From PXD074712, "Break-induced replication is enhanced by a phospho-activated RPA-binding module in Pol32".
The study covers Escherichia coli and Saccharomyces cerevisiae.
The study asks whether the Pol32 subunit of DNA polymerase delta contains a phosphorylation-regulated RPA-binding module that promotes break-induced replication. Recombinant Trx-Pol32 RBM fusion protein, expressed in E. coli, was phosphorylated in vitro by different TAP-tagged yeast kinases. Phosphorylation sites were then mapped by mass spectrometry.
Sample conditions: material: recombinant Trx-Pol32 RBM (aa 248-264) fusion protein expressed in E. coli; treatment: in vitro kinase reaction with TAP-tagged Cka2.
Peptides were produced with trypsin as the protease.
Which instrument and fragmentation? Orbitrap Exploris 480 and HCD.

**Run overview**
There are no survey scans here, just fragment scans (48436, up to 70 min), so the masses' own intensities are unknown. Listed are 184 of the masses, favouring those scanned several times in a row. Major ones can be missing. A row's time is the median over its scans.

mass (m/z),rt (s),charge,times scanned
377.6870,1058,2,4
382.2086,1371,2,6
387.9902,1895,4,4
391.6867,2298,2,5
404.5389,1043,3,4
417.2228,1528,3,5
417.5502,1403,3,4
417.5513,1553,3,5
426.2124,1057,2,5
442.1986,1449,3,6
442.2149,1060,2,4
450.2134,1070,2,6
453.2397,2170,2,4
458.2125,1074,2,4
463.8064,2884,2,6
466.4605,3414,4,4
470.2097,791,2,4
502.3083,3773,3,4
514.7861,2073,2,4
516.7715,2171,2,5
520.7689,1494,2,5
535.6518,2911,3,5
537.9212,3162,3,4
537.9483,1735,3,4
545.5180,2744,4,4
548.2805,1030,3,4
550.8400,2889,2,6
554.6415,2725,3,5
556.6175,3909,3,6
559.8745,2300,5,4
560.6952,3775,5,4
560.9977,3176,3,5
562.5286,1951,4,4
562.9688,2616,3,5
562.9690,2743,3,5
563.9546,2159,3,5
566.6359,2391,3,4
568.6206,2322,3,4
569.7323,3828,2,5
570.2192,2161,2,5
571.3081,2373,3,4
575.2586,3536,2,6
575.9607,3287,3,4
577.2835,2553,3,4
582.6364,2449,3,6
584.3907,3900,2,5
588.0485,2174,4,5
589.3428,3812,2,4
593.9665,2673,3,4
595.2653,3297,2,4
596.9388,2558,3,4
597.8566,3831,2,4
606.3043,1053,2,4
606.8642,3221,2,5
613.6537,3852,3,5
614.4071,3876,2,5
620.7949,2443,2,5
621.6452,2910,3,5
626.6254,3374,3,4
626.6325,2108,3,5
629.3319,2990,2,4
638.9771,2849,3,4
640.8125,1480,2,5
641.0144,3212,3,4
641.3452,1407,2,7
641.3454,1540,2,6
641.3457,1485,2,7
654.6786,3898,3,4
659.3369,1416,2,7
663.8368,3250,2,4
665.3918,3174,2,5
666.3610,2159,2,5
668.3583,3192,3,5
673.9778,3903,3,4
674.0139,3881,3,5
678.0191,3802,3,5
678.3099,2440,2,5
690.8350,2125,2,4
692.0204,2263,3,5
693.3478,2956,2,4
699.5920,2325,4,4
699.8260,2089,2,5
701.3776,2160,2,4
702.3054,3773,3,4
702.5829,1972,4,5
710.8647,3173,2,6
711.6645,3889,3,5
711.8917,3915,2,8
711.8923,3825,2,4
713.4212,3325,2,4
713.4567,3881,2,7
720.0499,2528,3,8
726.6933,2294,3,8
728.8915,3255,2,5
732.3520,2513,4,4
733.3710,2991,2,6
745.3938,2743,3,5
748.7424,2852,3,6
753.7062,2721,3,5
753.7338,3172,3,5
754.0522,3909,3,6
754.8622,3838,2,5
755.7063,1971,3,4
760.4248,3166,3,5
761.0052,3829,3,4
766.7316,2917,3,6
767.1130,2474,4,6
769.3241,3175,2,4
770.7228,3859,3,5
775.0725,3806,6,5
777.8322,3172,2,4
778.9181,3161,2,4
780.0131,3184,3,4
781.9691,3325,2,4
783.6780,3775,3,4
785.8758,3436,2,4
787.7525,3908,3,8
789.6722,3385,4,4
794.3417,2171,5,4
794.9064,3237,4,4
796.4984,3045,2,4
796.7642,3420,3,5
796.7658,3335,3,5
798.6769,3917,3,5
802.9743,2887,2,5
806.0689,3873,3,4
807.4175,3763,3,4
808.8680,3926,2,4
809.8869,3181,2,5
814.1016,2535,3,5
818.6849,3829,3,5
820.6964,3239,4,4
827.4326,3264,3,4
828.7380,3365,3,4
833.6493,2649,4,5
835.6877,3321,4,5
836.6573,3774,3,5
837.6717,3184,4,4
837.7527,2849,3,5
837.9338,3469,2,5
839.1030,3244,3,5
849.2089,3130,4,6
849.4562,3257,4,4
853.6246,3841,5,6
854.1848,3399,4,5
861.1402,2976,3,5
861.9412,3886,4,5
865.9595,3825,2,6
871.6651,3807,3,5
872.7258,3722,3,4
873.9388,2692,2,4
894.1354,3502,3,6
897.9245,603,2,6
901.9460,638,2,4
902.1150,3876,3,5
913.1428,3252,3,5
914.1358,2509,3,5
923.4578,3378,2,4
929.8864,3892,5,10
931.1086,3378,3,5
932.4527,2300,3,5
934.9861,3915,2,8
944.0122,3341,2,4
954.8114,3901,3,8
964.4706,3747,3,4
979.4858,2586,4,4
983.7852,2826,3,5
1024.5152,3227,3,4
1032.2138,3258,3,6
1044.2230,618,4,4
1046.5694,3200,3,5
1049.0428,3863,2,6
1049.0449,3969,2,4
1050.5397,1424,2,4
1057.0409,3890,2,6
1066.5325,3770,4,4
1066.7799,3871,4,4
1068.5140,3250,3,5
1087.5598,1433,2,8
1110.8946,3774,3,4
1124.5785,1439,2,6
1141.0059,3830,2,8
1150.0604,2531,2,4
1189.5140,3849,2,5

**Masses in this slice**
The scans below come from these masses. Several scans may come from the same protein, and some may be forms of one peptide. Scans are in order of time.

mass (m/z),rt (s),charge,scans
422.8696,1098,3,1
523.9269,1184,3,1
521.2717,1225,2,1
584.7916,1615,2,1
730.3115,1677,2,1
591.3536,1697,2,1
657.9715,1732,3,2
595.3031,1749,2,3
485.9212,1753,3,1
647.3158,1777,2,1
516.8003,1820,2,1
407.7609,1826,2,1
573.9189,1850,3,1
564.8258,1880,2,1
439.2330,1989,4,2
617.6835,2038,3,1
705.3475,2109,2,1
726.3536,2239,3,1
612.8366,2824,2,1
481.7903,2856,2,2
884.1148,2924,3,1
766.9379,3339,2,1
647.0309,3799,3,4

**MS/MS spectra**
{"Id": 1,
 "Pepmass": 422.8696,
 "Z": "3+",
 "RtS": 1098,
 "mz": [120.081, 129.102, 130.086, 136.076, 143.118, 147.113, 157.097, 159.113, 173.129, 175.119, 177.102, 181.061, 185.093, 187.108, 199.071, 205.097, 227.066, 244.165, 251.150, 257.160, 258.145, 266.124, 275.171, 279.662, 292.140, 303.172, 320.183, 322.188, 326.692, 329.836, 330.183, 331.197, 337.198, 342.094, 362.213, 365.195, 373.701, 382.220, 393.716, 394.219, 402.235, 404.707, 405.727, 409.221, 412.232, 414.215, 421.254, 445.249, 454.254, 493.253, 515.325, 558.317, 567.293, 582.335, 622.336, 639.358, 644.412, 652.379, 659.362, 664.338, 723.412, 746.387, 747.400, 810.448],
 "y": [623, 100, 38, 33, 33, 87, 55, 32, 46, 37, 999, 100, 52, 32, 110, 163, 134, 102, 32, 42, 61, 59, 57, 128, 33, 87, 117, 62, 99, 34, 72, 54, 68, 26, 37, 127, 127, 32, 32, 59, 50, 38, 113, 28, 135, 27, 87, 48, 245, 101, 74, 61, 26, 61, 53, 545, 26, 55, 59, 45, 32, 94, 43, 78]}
Best match: EDDPSAHLASPK (confident, 99%)
Protein: Tyrosine recombinase XerD (xerD, Q8X574)
Marked peaks: y1-H2O+ at 129.102; y1-NH3+ at 130.086; y1+ at 147.113; y3-H2O++ at 157.097; b2-H2O+ at 227.066; y2+ at 244.165; y9+++ at 303.172; int AHL at 322.188; y6++ at 326.692; y3+ at 331.197; b3-H2O+ at 342.094; y7++ at 362.213; y4+ at 402.235; y8++ at 405.727; int SAHL at 409.221; y9-H2O++ at 445.249; y9++ at 454.254; y5+ at 515.325; y6+ at 652.379; y7+ at 723.412; y8+ at 810.448

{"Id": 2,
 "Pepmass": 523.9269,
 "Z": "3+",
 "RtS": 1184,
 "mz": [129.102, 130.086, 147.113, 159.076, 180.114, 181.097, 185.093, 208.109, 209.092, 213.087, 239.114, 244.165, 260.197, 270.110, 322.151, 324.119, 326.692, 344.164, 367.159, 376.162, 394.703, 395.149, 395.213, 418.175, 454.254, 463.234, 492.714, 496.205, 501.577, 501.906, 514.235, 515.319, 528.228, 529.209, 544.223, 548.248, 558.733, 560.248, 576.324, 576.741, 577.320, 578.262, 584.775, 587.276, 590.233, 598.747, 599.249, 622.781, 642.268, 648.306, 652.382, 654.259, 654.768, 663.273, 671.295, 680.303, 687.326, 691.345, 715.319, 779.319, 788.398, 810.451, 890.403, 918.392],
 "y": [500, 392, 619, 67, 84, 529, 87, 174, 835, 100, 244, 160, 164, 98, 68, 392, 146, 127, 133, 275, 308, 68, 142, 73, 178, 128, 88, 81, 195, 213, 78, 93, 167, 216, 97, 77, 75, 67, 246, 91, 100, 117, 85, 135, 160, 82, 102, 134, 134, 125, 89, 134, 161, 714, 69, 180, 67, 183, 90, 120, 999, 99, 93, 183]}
Compared with scan 1, the neutral mass is about 303.17 Da heavier. Recurring here: scan 1's y1+, y2+, y5+, y6+, y6++, y8+ and y9++.
Best match: FREDDPSAHLASPK (confident, 99%)
Protein: Tyrosine recombinase XerD (xerD, Q8X574)
Marked peaks: y1-H2O+ at 129.102; y1-NH3+ at 130.086; y1+ at 147.113; b3-H2O++ at 208.109; y2+ at 244.165; y6++ at 326.692; y9++ at 454.254; y5+ at 515.319; b9++ at 528.228; b4+ at 548.248; b10++ at 584.775; y6+ at 652.382; b5+ at 663.273; y8+ at 810.451; a8+ at 890.403; b8+ at 918.392

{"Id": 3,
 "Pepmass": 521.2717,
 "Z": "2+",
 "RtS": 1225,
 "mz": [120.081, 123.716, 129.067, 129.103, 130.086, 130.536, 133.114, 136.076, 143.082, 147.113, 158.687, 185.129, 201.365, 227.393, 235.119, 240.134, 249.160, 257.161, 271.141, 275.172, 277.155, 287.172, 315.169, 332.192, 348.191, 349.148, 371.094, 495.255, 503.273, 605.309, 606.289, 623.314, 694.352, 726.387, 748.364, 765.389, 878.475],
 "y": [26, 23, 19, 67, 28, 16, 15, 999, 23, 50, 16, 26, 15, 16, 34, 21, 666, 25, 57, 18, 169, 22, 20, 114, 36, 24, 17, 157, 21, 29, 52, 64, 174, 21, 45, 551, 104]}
Best match: YLAAQYGQK (confident, 99%)
Protein: Glutathione S-transferase GstB (gstB, P0ACA7)
Marked peaks: y1-H2O+ at 129.103; y1-NH3+ at 130.086; imm Y at 136.076; int AA at 143.082; y1+ at 147.113; int LA at 185.129; a2+ at 249.160; y2-H2O+ at 257.161; int AAQ at 271.141; y2+ at 275.172; b2+ at 277.155; y3-NH3+ at 315.169; y3+ at 332.192; b3+ at 348.191; int QYG at 349.148; y4+ at 495.255; y5-NH3+ at 606.289; y5+ at 623.314; y6+ at 694.352; y7-NH3+ at 748.364; y7+ at 765.389; y8+ at 878.475

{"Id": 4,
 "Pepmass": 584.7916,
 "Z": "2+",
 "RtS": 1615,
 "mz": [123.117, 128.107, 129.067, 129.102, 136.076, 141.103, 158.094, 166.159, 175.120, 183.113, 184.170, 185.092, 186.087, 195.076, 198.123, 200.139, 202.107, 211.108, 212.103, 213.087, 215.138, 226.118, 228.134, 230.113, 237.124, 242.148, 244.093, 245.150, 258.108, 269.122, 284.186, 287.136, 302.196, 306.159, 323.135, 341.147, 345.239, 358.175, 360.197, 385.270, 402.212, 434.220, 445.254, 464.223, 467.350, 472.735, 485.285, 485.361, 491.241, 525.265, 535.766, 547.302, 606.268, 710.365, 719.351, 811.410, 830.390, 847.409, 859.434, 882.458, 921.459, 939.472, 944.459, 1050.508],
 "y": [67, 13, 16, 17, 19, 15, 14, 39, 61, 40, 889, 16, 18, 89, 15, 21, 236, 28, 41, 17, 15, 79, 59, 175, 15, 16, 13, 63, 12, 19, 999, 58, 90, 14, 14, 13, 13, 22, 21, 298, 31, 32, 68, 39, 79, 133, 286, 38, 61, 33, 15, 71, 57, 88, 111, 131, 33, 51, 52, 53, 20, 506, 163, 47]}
Best match: TQGATYLQMR (confident, 99%)
Protein: Cytochrome bd-I ubiquinol oxidase subunit 2 (cydB, P0ABK4)
Marked peaks: imm Y at 136.076; y1-NH3+ at 158.094; y1+ at 175.120; b2-H2O+ at 212.103; b2-NH3+ at 213.087; b2+ at 230.113; b3-H2O+ at 269.122; b3+ at 287.136; y2+ at 306.159; b4-NH3+ at 341.147; b4+ at 358.175; y3+ at 434.220; y9-H2O++ at 525.265; y4+ at 547.302; y5+ at 710.365; y6+ at 811.410; y7+ at 882.458; y8-H2O+ at 921.459; y8+ at 939.472; y9-NH3+ at 1050.508

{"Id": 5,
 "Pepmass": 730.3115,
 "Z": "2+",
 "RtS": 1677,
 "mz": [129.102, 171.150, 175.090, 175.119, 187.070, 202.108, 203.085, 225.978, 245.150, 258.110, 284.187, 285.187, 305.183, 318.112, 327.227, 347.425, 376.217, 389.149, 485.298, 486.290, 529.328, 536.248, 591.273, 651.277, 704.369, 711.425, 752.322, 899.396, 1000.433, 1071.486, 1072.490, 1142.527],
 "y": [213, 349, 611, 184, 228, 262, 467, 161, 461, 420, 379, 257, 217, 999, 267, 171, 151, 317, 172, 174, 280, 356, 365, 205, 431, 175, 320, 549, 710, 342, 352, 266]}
Best match: MADAATFTDC[Carbamidomethyl]ATGK (confident, 99%)
Protein: Lipoprotein NlpE (nlpE, P40710)
Marked peaks: y1-H2O+ at 129.102; a2+ at 175.090; int AD at 187.070; b2+ at 203.085; int ADA at 258.110; y3+ at 305.183; b3+ at 318.112; y4+ at 376.217; b4+ at 389.149; y5+ at 536.248; y6+ at 651.277; y7+ at 752.322; y8+ at 899.396; y9+ at 1000.433; y10+ at 1071.486; y10+ M+1 at 1072.490; y11+ at 1142.527

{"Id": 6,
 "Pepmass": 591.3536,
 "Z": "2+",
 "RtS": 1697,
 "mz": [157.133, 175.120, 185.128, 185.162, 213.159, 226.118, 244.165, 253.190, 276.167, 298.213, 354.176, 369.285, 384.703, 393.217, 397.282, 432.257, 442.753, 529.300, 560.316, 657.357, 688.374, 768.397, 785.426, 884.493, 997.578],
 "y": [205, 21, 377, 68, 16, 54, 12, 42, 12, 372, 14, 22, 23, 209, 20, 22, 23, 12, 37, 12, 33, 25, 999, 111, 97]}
Best match: AILVPQQGVTR (confident, 99%)
Protein: Multidrug efflux pump subunit AcrA (acrA, P0AE07)
Marked peaks: a2+ at 157.133; y1+ at 175.120; b2+ at 185.128; int LV at 213.159; int PQ at 226.118; y2+ at 276.167; b3+ at 298.213; int PQQ at 354.176; a4+ at 369.285; y7-NH3++ at 384.703; y7++ at 393.217; b4+ at 397.282; y4+ at 432.257; y8++ at 442.753; y5+ at 560.316; y6+ at 688.374; y7-NH3+ at 768.397; y7+ at 785.426; y8+ at 884.493; y9+ at 997.578

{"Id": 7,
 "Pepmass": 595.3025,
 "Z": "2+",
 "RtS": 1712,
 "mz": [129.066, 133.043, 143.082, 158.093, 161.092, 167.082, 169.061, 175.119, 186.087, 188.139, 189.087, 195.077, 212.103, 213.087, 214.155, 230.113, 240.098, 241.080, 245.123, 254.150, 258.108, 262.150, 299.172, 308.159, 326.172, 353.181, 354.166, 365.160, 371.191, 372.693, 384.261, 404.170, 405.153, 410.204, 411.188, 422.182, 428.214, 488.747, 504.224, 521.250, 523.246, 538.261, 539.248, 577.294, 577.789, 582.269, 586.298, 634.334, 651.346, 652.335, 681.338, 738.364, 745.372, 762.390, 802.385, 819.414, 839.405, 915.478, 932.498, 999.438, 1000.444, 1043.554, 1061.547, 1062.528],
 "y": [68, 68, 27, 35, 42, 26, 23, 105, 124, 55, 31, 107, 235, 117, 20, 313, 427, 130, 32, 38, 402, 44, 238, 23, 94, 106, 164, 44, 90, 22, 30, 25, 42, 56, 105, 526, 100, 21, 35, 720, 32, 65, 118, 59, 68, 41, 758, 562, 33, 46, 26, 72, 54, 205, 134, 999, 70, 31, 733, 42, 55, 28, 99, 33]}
Best match: QELLM[Oxidation]QQQR (fairly confident, 95%)
Protein: Protein LDB19 (LDB19, Q12502, Saccharomyces cerevisiae)
Marked peaks: y1-NH3+ at 158.093; y1+ at 175.119; a2+ at 230.113; b2-H2O+ at 240.098; b2-NH3+ at 241.080; b2+ at 258.108; b3-H2O+ at 353.181; b3-NH3+ at 354.166; b3+ at 371.191; prec-H2O++ at 586.298; y6-NH3+ at 802.385; y6+ at 819.414; y7-NH3+ at 915.478; y7+ at 932.498; y8+ at 1061.547
Probably co-isolated: STC[Carbamidomethyl]TGVEMFR (2+, m/z 594.26): b2+ at 189.087; y4+ at 582.269; y5+ at 681.338; y6+ at 738.364; y7+ at 839.405; y8+ at 999.438

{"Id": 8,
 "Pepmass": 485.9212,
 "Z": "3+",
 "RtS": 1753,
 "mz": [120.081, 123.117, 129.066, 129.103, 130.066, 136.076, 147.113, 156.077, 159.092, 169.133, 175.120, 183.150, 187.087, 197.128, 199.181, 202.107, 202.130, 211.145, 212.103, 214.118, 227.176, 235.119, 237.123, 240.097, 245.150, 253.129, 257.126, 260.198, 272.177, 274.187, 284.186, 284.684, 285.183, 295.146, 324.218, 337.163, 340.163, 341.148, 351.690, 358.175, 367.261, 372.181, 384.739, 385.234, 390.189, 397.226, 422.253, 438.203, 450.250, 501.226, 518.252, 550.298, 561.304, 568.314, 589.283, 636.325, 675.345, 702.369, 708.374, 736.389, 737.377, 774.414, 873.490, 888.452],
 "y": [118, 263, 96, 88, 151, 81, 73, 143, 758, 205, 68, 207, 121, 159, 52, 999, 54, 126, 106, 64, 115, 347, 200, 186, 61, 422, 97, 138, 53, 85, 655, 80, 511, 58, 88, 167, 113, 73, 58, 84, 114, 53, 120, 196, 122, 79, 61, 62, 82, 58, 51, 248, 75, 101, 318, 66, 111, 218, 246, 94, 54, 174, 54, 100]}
Best match: QQTPLWLAQHPH (confident, 99%)
Protein: Ribosome rescue factor SmrB (smrB, P0A8B2)
Marked peaks: y1+ at 156.077; imm W at 159.092; y2-H2O+ at 235.119; b2-NH3+ at 240.097; y2+ at 253.129; b2+ at 257.126; y5++ at 295.146; int AQH at 337.163; b3-H2O+ at 340.163; b3-NH3+ at 341.148; y6++ at 351.690; b3+ at 358.175; y3-H2O+ at 372.181; y3+ at 390.189; int PLW at 397.226; b4-NH3+ at 438.203; int LAQH at 450.250; y4-NH3+ at 501.226; y4+ at 518.252; b5-H2O+ at 550.298; b5+ at 568.314; y5+ at 589.283; y6+ at 702.369; b6-H2O+ at 736.389; y7+ at 888.452

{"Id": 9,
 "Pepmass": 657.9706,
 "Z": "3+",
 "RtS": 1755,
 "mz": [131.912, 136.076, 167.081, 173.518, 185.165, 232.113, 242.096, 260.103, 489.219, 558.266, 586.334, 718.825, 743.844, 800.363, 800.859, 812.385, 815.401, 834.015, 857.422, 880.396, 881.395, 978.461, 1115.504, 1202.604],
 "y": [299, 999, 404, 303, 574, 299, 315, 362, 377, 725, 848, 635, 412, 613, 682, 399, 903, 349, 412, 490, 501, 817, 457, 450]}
Best match: QMLYTGYHYNDGPSAVR (fairly confident, 90%)
Protein: 1-deoxy-D-xylulose-5-phosphate synthase (dxs, Q8XE76)
Marked peaks: imm Y at 136.076; a2+ at 232.113; b2-H2O+ at 242.096; b2+ at 260.103; b8-NH3++ at 489.219; y10++ at 558.266; y6+ at 586.334; y13++ at 718.825; y14++ at 800.363; y14++ M+1 at 800.859; y8+ at 815.401; y9+ at 978.461; y10+ at 1115.504

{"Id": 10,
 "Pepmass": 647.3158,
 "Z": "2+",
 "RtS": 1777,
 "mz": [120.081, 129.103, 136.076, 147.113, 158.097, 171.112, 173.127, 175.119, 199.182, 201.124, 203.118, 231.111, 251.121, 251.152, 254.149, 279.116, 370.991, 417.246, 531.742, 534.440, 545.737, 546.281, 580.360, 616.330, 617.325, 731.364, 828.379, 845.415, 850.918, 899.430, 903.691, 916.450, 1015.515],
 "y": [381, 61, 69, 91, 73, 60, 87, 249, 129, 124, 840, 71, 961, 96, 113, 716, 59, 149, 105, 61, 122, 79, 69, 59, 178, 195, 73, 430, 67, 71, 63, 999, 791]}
Best match: FMVANNAELER (confident, 99%)
Protein: Lipoprotein NlpE (nlpE, P40710)
Marked peaks: imm F at 120.081; int VA at 171.112; y1+ at 175.119; a2+ at 251.121; b2+ at 279.116; y3+ at 417.246; y5+ at 617.325; y6+ at 731.364; y7-NH3+ at 828.379; y7+ at 845.415; y8-NH3+ at 899.430; y8+ at 916.450; y9+ at 1015.515

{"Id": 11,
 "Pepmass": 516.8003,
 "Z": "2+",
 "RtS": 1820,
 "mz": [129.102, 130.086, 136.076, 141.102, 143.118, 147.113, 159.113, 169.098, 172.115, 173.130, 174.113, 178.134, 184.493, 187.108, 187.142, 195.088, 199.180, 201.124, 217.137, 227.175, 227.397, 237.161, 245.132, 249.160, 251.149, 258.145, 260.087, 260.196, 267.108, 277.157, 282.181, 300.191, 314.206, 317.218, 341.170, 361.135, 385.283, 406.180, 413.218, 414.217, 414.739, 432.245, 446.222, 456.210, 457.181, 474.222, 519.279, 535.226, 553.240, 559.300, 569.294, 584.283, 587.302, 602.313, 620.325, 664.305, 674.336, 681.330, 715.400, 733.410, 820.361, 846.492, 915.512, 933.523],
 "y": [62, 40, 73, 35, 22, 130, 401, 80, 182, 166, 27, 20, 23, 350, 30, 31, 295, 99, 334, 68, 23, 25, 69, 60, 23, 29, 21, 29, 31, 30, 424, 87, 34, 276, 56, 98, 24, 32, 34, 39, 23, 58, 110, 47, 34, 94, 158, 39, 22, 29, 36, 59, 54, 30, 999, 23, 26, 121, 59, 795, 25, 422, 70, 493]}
Best match: VSLITSDGIK (confident, 99%)
Protein: Multidrug efflux pump subunit AcrA (acrA, P0AE07)
Marked peaks: y1-H2O+ at 129.102; y1-NH3+ at 130.086; y1+ at 147.113; a2+ at 159.113; b2-H2O+ at 169.098; int SL-CO at 173.130; b2+ at 187.108; int LI-CO at 199.180; int SL at 201.124; int LI at 227.175; int SDG at 260.087; y2+ at 260.196; b3-H2O+ at 282.181; b3+ at 300.191; int SLI at 314.206; y3+ at 317.218; int TSDG at 361.135; y4+ at 432.245; y5+ at 519.279; y6-H2O+ at 602.313; y6+ at 620.325; y7-H2O+ at 715.400; y7+ at 733.410; y8+ at 846.492; y9-H2O+ at 915.512; y9+ at 933.523

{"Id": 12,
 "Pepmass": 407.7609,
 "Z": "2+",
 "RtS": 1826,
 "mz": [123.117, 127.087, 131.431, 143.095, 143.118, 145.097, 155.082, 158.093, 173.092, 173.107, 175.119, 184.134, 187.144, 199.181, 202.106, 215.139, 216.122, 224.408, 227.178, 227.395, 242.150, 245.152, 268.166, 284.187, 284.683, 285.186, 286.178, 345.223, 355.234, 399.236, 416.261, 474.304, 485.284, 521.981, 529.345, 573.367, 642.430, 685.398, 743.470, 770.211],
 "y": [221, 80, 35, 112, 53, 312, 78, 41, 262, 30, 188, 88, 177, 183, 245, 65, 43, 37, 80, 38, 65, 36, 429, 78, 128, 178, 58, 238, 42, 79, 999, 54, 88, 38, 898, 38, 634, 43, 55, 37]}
Best match: ATLLAGIR (confident, 99%)
Protein: High frequency lysogenization protein HflD (hflD, P25746)
Marked peaks: a2+ at 145.097; b2-H2O+ at 155.082; y1-NH3+ at 158.093; b2+ at 173.092; y1+ at 175.119; int TL-CO at 187.144; int TL at 215.139; int LAG at 242.150; b3-H2O+ at 268.166; b3+ at 286.178; y3+ at 345.223; int LLAG at 355.234; y4-NH3+ at 399.236; y4+ at 416.261; y5+ at 529.345; y6+ at 642.430; y7+ at 743.470

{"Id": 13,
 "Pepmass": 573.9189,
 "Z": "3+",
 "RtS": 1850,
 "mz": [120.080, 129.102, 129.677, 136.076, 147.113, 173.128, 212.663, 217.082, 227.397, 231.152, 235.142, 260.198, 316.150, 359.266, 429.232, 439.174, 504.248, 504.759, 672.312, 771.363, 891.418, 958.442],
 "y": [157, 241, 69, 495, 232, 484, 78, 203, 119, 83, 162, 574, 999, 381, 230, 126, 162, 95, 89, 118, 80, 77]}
Best match: not identified

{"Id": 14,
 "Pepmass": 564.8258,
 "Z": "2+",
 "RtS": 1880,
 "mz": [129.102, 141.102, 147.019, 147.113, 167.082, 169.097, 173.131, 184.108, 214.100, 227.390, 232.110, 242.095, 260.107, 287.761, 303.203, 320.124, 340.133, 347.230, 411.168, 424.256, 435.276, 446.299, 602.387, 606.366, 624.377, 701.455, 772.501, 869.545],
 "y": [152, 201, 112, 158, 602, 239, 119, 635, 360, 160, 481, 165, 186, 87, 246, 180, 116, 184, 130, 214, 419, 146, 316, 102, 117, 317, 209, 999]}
Best match: QMPAVGVVTVK (confident, 99%)
Protein: Multidrug efflux pump subunit AcrA (acrA, P0AE07)
Marked peaks: y1-H2O+ at 129.102; int PA-CO at 141.102; y1+ at 147.113; int PA at 169.097; a2+ at 232.110; b2-H2O+ at 242.095; b2+ at 260.107; b3-NH3+ at 340.133; y3+ at 347.230; b4-NH3+ at 411.168; int PAVGV at 424.256; y9++ at 435.276; y4+ at 446.299; y6+ at 602.387; y7+ at 701.455; y8+ at 772.501; y9+ at 869.545

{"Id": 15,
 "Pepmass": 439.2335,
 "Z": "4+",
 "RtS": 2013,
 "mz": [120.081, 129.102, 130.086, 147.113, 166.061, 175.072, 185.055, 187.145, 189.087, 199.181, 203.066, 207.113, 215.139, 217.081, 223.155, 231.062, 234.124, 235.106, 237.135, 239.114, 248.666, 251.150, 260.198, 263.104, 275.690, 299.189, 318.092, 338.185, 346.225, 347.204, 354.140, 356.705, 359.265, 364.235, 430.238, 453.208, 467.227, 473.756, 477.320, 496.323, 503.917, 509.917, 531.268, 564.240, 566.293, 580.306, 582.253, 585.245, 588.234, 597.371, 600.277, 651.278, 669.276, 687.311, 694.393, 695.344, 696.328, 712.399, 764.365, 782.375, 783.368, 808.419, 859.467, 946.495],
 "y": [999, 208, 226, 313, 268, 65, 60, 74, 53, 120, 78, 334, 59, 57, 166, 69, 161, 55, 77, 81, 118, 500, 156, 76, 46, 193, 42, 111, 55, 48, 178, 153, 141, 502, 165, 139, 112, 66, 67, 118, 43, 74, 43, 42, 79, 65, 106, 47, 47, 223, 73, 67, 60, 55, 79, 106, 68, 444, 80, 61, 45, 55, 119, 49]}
Best match: IIHLTDDSFDTHVLK (leaning, 75%)
Marked peaks: imm F at 120.081; y1-H2O+ at 129.102; y1-NH3+ at 130.086; y1+ at 147.113; int DS-CO at 175.072; int DS-H2O at 185.055; int LT-CO at 187.145; int TD-CO at 189.087; a2+ at 199.181; int DS at 203.066; int SF-CO at 207.113; int LT at 215.139; int TD at 217.081; int IH-CO at 223.155; int DD at 231.062; int SF at 235.106; int HV at 237.135; int TH at 239.114; y4++ at 248.666; int IH at 251.150; y2+ at 260.198; int FD at 263.104; y5++ at 299.189; int DDS at 318.092; int THV at 338.185; b3-H2O+ at 346.225; b6++ at 347.204; int DTH at 354.140; y6++ at 356.705; y3+ at 359.265; b3+ at 364.235; y7++ at 430.238; int DTHV at 453.208; int HLTD at 467.227; y8++ at 473.756; b4+ at 477.320; y4+ at 496.323; y13+++ at 509.917; y9++ at 531.268; y5+ at 597.371; y6-H2O+ at 694.393; y6+ at 712.399; y13++ at 764.365; b7+ at 808.419; y7+ at 859.467; y8+ at 946.495

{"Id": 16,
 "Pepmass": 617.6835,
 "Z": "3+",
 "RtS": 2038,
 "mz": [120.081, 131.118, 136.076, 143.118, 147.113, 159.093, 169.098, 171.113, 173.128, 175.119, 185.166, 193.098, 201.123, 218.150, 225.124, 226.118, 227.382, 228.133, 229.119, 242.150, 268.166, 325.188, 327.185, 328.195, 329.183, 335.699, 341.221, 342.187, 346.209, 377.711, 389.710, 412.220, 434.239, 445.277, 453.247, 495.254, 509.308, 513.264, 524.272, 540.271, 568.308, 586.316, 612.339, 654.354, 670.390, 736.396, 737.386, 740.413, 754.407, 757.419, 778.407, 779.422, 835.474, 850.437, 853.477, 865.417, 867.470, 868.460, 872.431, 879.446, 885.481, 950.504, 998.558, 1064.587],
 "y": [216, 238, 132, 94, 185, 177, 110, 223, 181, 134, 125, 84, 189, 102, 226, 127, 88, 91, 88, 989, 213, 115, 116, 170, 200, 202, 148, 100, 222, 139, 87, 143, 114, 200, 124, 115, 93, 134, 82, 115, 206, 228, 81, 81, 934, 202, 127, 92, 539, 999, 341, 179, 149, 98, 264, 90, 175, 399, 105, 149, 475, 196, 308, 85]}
Best match: IQVTGSPAVLQSPQVQAK (confident, 99%)
Protein: High frequency lysogenization protein HflD (hflD, P25746)
Marked peaks: int AV-CO at 143.118; y1+ at 147.113; int PA at 169.098; int AV at 171.113; y2-NH3+ at 201.123; y2+ at 218.150; b2-NH3+ at 225.124; int PQ at 226.118; int QV at 228.133; b2+ at 242.150; int PAV at 268.166; int PQV at 325.188; y6-NH3++ at 327.185; y3-H2O+ at 328.195; y3-NH3+ at 329.183; y6++ at 335.699; b3+ at 341.221; y3+ at 346.209; int SPQV at 412.220; y8-H2O++ at 434.239; y4+ at 445.277; int PQVQ at 453.247; int PAVLQ at 509.308; b6-H2O+ at 568.308; b6+ at 586.316; y6+ at 670.390; b8-H2O+ at 736.396; b8-NH3+ at 737.386; b8+ at 754.407; y7+ at 757.419; b9-H2O+ at 835.474; b9+ at 853.477; y8-H2O+ at 867.470; y8-NH3+ at 868.460; y8+ at 885.481; y9+ at 998.558

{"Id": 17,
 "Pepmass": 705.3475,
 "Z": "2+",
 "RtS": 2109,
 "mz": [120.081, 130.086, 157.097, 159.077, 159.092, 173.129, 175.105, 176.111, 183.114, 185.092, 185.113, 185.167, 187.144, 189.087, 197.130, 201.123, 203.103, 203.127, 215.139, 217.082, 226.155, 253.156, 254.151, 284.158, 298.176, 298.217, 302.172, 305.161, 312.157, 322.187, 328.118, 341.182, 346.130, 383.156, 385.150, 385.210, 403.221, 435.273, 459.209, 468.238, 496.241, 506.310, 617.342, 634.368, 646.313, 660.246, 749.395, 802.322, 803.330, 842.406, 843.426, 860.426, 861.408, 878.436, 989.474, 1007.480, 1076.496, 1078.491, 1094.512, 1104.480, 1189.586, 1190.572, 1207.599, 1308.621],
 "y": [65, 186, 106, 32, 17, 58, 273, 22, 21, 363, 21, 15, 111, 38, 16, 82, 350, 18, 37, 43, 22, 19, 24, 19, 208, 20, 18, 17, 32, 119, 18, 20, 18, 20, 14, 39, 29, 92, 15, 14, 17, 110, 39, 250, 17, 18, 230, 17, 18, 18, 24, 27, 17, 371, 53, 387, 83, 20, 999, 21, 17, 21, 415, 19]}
Best match: TTLSEEDQALFR (confident, 99%)
Protein: Ribosome rescue factor SmrB (smrB, P0A8B2)
Marked peaks: imm F at 120.081; int LS-CO at 173.129; a2+ at 175.105; int LS-H2O at 183.114; b2-H2O+ at 185.092; int TL-CO at 187.144; int SE-CO at 189.087; int TL-H2O at 197.130; int LS at 201.123; b2+ at 203.103; int TL at 215.139; int SE at 217.082; b3-H2O+ at 298.176; int TLS at 302.172; y2-NH3+ at 305.161; y2+ at 322.187; b4-H2O+ at 385.210; b4+ at 403.221; y3+ at 435.273; int LSEE at 459.209; y4+ at 506.310; y5-NH3+ at 617.342; y5+ at 634.368; y11-NH3++ at 646.313; y6+ at 749.395; y7-H2O+ at 860.426; y7-NH3+ at 861.408; y7+ at 878.436; y8-H2O+ at 989.474; y8+ at 1007.480; y9-H2O+ at 1076.496; y9+ at 1094.512; y10-H2O+ at 1189.586; y10-NH3+ at 1190.572; y10+ at 1207.599

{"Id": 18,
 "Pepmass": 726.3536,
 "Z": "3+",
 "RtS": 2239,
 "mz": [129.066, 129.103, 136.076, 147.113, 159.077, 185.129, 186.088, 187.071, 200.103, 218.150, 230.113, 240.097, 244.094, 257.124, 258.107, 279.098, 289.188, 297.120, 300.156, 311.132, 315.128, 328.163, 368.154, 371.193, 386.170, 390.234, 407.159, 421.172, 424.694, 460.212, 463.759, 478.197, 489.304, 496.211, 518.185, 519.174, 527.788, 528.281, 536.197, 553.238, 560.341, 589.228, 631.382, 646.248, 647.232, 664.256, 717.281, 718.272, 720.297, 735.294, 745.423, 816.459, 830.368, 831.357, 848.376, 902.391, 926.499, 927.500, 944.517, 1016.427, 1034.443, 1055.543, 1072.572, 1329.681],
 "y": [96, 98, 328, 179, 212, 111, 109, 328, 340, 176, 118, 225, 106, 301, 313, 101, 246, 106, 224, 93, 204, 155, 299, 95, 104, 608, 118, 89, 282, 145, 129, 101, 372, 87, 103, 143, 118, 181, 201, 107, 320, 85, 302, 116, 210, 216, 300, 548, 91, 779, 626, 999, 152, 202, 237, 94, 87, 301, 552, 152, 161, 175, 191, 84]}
Best match: QEYDQALADAQQANAAVTAAK (confident, 99%)
Protein: Multidrug efflux pump subunit AcrA (acrA, P0AE07)
Marked peaks: y1-H2O+ at 129.103; imm Y at 136.076; y1+ at 147.113; int AD-CO at 159.077; int AL at 185.129; int AN at 186.088; int AD at 187.071; int QA at 200.103; y2+ at 218.150; a2+ at 230.113; b2-H2O+ at 240.097; int DQ at 244.094; int QQ at 257.124; b2+ at 258.107; int YD at 279.098; y3+ at 289.188; int LAD at 300.156; int DQA at 315.128; int AQQ at 328.163; int ALAD at 371.193; int ADAQ at 386.170; y4+ at 390.234; int YDQ at 407.159; b3+ at 421.172; y10-H2O++ at 463.759; int YDQA at 478.197; y5+ at 489.304; b4-H2O+ at 518.185; b4-NH3+ at 519.174; y11-H2O++ at 527.788; y11-NH3++ at 528.281; b4+ at 536.197; y6+ at 560.341; y7+ at 631.382; b5-H2O+ at 646.248; b5-NH3+ at 647.232; b5+ at 664.256; b6-H2O+ at 717.281; b6-NH3+ at 718.272; b6+ at 735.294; y8+ at 745.423; y9+ at 816.459; b7-H2O+ at 830.368; b7-NH3+ at 831.357; b7+ at 848.376; b8-NH3+ at 902.391; y10-H2O+ at 926.499; y10-NH3+ at 927.500; y10+ at 944.517; b9-H2O+ at 1016.427; b9+ at 1034.443; y11-NH3+ at 1055.543; y11+ at 1072.572; y14+ at 1329.681

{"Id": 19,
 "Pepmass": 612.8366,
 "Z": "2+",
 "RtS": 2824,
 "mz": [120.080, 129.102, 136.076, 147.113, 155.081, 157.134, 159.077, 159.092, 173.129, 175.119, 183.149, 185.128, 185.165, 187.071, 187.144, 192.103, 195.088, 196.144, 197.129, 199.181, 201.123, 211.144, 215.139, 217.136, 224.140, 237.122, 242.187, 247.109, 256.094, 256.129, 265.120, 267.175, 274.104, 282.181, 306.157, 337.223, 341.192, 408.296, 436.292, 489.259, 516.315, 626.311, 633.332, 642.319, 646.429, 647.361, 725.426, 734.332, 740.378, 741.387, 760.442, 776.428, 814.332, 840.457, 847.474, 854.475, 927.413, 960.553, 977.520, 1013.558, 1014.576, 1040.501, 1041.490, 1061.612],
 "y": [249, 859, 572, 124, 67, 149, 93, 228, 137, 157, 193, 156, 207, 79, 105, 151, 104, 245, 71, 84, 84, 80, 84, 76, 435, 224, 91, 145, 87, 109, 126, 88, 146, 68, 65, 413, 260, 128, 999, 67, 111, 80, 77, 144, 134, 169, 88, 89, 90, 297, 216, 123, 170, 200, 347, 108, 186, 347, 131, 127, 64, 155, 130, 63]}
Best match: YTLSLMVLER (confident, 99%)
Protein: High frequency lysogenization protein HflD (hflD, P25746)
Marked peaks: imm Y at 136.076; y1+ at 175.119; a2+ at 237.122; b2-H2O+ at 247.109; b2+ at 265.120; y4+ at 516.315; y5+ at 647.361; y6+ at 760.442; y7+ at 847.474; y8+ at 960.553; y9+ at 1061.612

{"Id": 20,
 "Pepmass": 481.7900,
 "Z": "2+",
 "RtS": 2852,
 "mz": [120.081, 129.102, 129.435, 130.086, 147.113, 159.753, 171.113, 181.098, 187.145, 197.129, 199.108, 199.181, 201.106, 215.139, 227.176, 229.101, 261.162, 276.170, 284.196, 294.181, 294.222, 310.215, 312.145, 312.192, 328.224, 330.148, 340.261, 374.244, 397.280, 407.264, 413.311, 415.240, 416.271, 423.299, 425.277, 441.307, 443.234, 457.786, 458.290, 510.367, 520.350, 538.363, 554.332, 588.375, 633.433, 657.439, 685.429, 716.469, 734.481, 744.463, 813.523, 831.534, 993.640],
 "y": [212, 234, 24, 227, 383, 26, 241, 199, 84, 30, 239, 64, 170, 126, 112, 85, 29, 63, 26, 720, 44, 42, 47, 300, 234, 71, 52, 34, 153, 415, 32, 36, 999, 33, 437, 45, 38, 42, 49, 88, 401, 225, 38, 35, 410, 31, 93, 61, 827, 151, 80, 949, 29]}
Best match: MPTLLLFK (confident, 99%)
Protein: Thioredoxin-1 (TRX1, P22217, Saccharomyces cerevisiae)
Marked peaks: imm F at 120.081; y1-H2O+ at 129.102; y1-NH3+ at 130.086; y1+ at 147.113; int PT-CO at 171.113; int PT-H2O at 181.098; int TL-CO at 187.145; int TL-H2O at 197.129; int PT at 199.108; int LL-CO at 199.181; a2+ at 201.106; int TL at 215.139; int LL at 227.176; b2+ at 229.101; int LF at 261.162; y2-H2O+ at 276.170; y2+ at 294.181; int TLL-H2O at 310.215; int PTL at 312.192; int TLL at 328.224; b3+ at 330.148; int LLL at 340.261; int LLF at 374.244; y3+ at 407.264; a4+ at 415.240; y7++ at 416.271; int PTLL at 425.277; int TLLL at 441.307; b4+ at 443.234; y4+ at 520.350; int PTLLL at 538.363; y5+ at 633.433; int PTLLLF at 685.429; y6-H2O+ at 716.469; y6+ at 734.481; y7-H2O+ at 813.523; y7+ at 831.534

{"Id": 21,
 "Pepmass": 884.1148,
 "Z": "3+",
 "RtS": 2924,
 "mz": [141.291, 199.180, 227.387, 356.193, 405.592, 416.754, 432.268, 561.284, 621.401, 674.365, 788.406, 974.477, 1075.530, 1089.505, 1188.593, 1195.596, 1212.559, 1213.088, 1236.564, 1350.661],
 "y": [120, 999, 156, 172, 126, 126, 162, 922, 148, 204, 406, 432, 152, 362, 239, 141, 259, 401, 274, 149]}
Best match: LIGGQIAPDHGEILFDGENIPAMSR (fairly confident, 90%)
Protein: Intermembrane phospholipid transport system ATP-binding protein MlaF (mlaF, P63388)
Marked peaks: a2+ at 199.180; int IGGQ at 356.193; y5+ at 561.284; y6+ at 674.365; y7+ at 788.406; y9+ at 974.477; y10+ at 1089.505; b12+ at 1188.593; y11+ at 1236.564

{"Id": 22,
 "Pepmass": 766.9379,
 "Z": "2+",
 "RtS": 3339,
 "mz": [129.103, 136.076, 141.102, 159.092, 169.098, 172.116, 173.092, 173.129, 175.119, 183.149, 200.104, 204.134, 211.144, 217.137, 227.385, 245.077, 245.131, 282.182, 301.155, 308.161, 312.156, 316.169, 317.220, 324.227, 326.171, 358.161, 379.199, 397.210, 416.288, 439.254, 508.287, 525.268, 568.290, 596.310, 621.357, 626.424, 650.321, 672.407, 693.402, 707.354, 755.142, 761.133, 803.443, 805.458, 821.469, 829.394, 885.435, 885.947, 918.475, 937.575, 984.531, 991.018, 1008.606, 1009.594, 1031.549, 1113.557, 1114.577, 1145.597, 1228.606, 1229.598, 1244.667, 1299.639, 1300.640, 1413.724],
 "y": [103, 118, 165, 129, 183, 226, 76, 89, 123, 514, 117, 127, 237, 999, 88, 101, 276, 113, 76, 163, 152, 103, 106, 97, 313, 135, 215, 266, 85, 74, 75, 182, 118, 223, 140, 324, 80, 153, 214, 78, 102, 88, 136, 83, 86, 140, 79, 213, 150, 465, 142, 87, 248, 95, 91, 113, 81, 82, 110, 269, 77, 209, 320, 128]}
Best match: [Gln->pyro-Glu]-QLTAQAPVDPIVLGK (confident, 99%)
Protein: Ribosome maturation factor RimM (rimM, P0A7X8)
Marked peaks: y1-H2O+ at 129.103; y2+ at 204.134; b3-H2O+ at 308.161; int PVD at 312.156; y3+ at 317.220; b3+ at 326.171; b4-H2O+ at 379.199; b4+ at 397.210; y4+ at 416.288; b5+ at 525.268; b6+ at 596.310; y6+ at 626.424; y9+ at 937.575; y10+ at 1008.606

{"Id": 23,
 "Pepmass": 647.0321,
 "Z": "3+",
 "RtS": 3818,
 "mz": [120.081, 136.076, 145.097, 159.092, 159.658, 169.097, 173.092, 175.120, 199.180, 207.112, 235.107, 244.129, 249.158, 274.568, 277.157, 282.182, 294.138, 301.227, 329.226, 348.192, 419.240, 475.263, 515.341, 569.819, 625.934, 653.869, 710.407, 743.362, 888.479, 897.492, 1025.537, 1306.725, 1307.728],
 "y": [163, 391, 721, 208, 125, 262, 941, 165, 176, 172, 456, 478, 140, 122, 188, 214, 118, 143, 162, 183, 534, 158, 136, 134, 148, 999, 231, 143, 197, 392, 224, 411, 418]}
Best match: TAAYLLPALQHLLDFPR (confident, 99%)
Protein: ATP-dependent RNA helicase SrmB (srmB, P21507)
Marked peaks: imm F at 120.081; imm Y at 136.076; a2+ at 145.097; int PA at 169.097; b2+ at 173.092; y1+ at 175.120; int AY-CO at 207.112; int AY at 235.107; b3+ at 244.129; int YL-CO at 249.158; int YL at 277.157; int LPA at 282.182; int AYL at 348.192; y3+ at 419.240; y9++ at 569.819; y11++ at 653.869; y12++ at 710.407; y7+ at 897.492; y8+ at 1025.537; y11+ at 1306.725; y11+ M+1 at 1307.728

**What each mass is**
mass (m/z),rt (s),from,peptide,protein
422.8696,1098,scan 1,EDDPSAHLASPK,xerD
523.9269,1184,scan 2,FREDDPSAHLASPK,xerD
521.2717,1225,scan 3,YLAAQYGQK,gstB
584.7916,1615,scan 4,TQGATYLQMR,cydB
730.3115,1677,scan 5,MADAATFTDC[Carbamidomethyl]ATGK,nlpE
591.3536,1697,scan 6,AILVPQQGVTR,acrA
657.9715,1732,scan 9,QMLYTGYHYNDGPSAVR,dxs
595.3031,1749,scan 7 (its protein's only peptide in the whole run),QELLM[Oxidation]QQQR,LDB19 (rests on one peptide)
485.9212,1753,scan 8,QQTPLWLAQHPH,smrB
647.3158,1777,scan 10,FMVANNAELER,nlpE
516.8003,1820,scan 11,VSLITSDGIK,acrA
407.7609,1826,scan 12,ATLLAGIR,hflD
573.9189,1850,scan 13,no label,-
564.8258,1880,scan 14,QMPAVGVVTVK,acrA
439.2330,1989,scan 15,IIHLTDDSFDTHVLK (uncertain),-
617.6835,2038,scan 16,IQVTGSPAVLQSPQVQAK,hflD
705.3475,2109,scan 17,TTLSEEDQALFR,smrB
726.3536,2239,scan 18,QEYDQALADAQQANAAVTAAK,acrA
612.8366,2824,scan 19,YTLSLMVLER,hflD
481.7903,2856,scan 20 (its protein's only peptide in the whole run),MPTLLLFK,TRX1 (rests on one peptide)
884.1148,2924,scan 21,LIGGQIAPDHGEILFDGENIPAMSR,mlaF
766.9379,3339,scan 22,[Gln->pyro-Glu]-QLTAQAPVDPIVLGK,rimM
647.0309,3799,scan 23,TAAYLLPALQHLLDFPR,srmB

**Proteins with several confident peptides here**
- Scans 1 and 2: 2 peptides of Tyrosine recombinase XerD (xerD, Q8X574). These scans cover residues 91-104 of its 298 residues.
- Scans 5 and 10: 2 peptides of Lipoprotein NlpE (nlpE, P40710). These scans cover residues 156-169 and 171-181 of its 236 residues.
- Scans 6, 11, 14 and 18: 4 peptides of Multidrug efflux pump subunit AcrA (acrA, P0AE07). These scans cover residues 36-46, 141-161, 244-253 and 305-315 of its 397 residues.
- Scans 8 and 17: 2 peptides of Ribosome rescue factor SmrB (smrB, P0A8B2). These scans cover residues 5-16 and 140-151 of its 183 residues.
- Scans 12, 16 and 19: 3 peptides of High frequency lysogenization protein HflD (hflD, P25746). These scans cover residues 88-97, 149-166 and 169-176 of its 213 residues.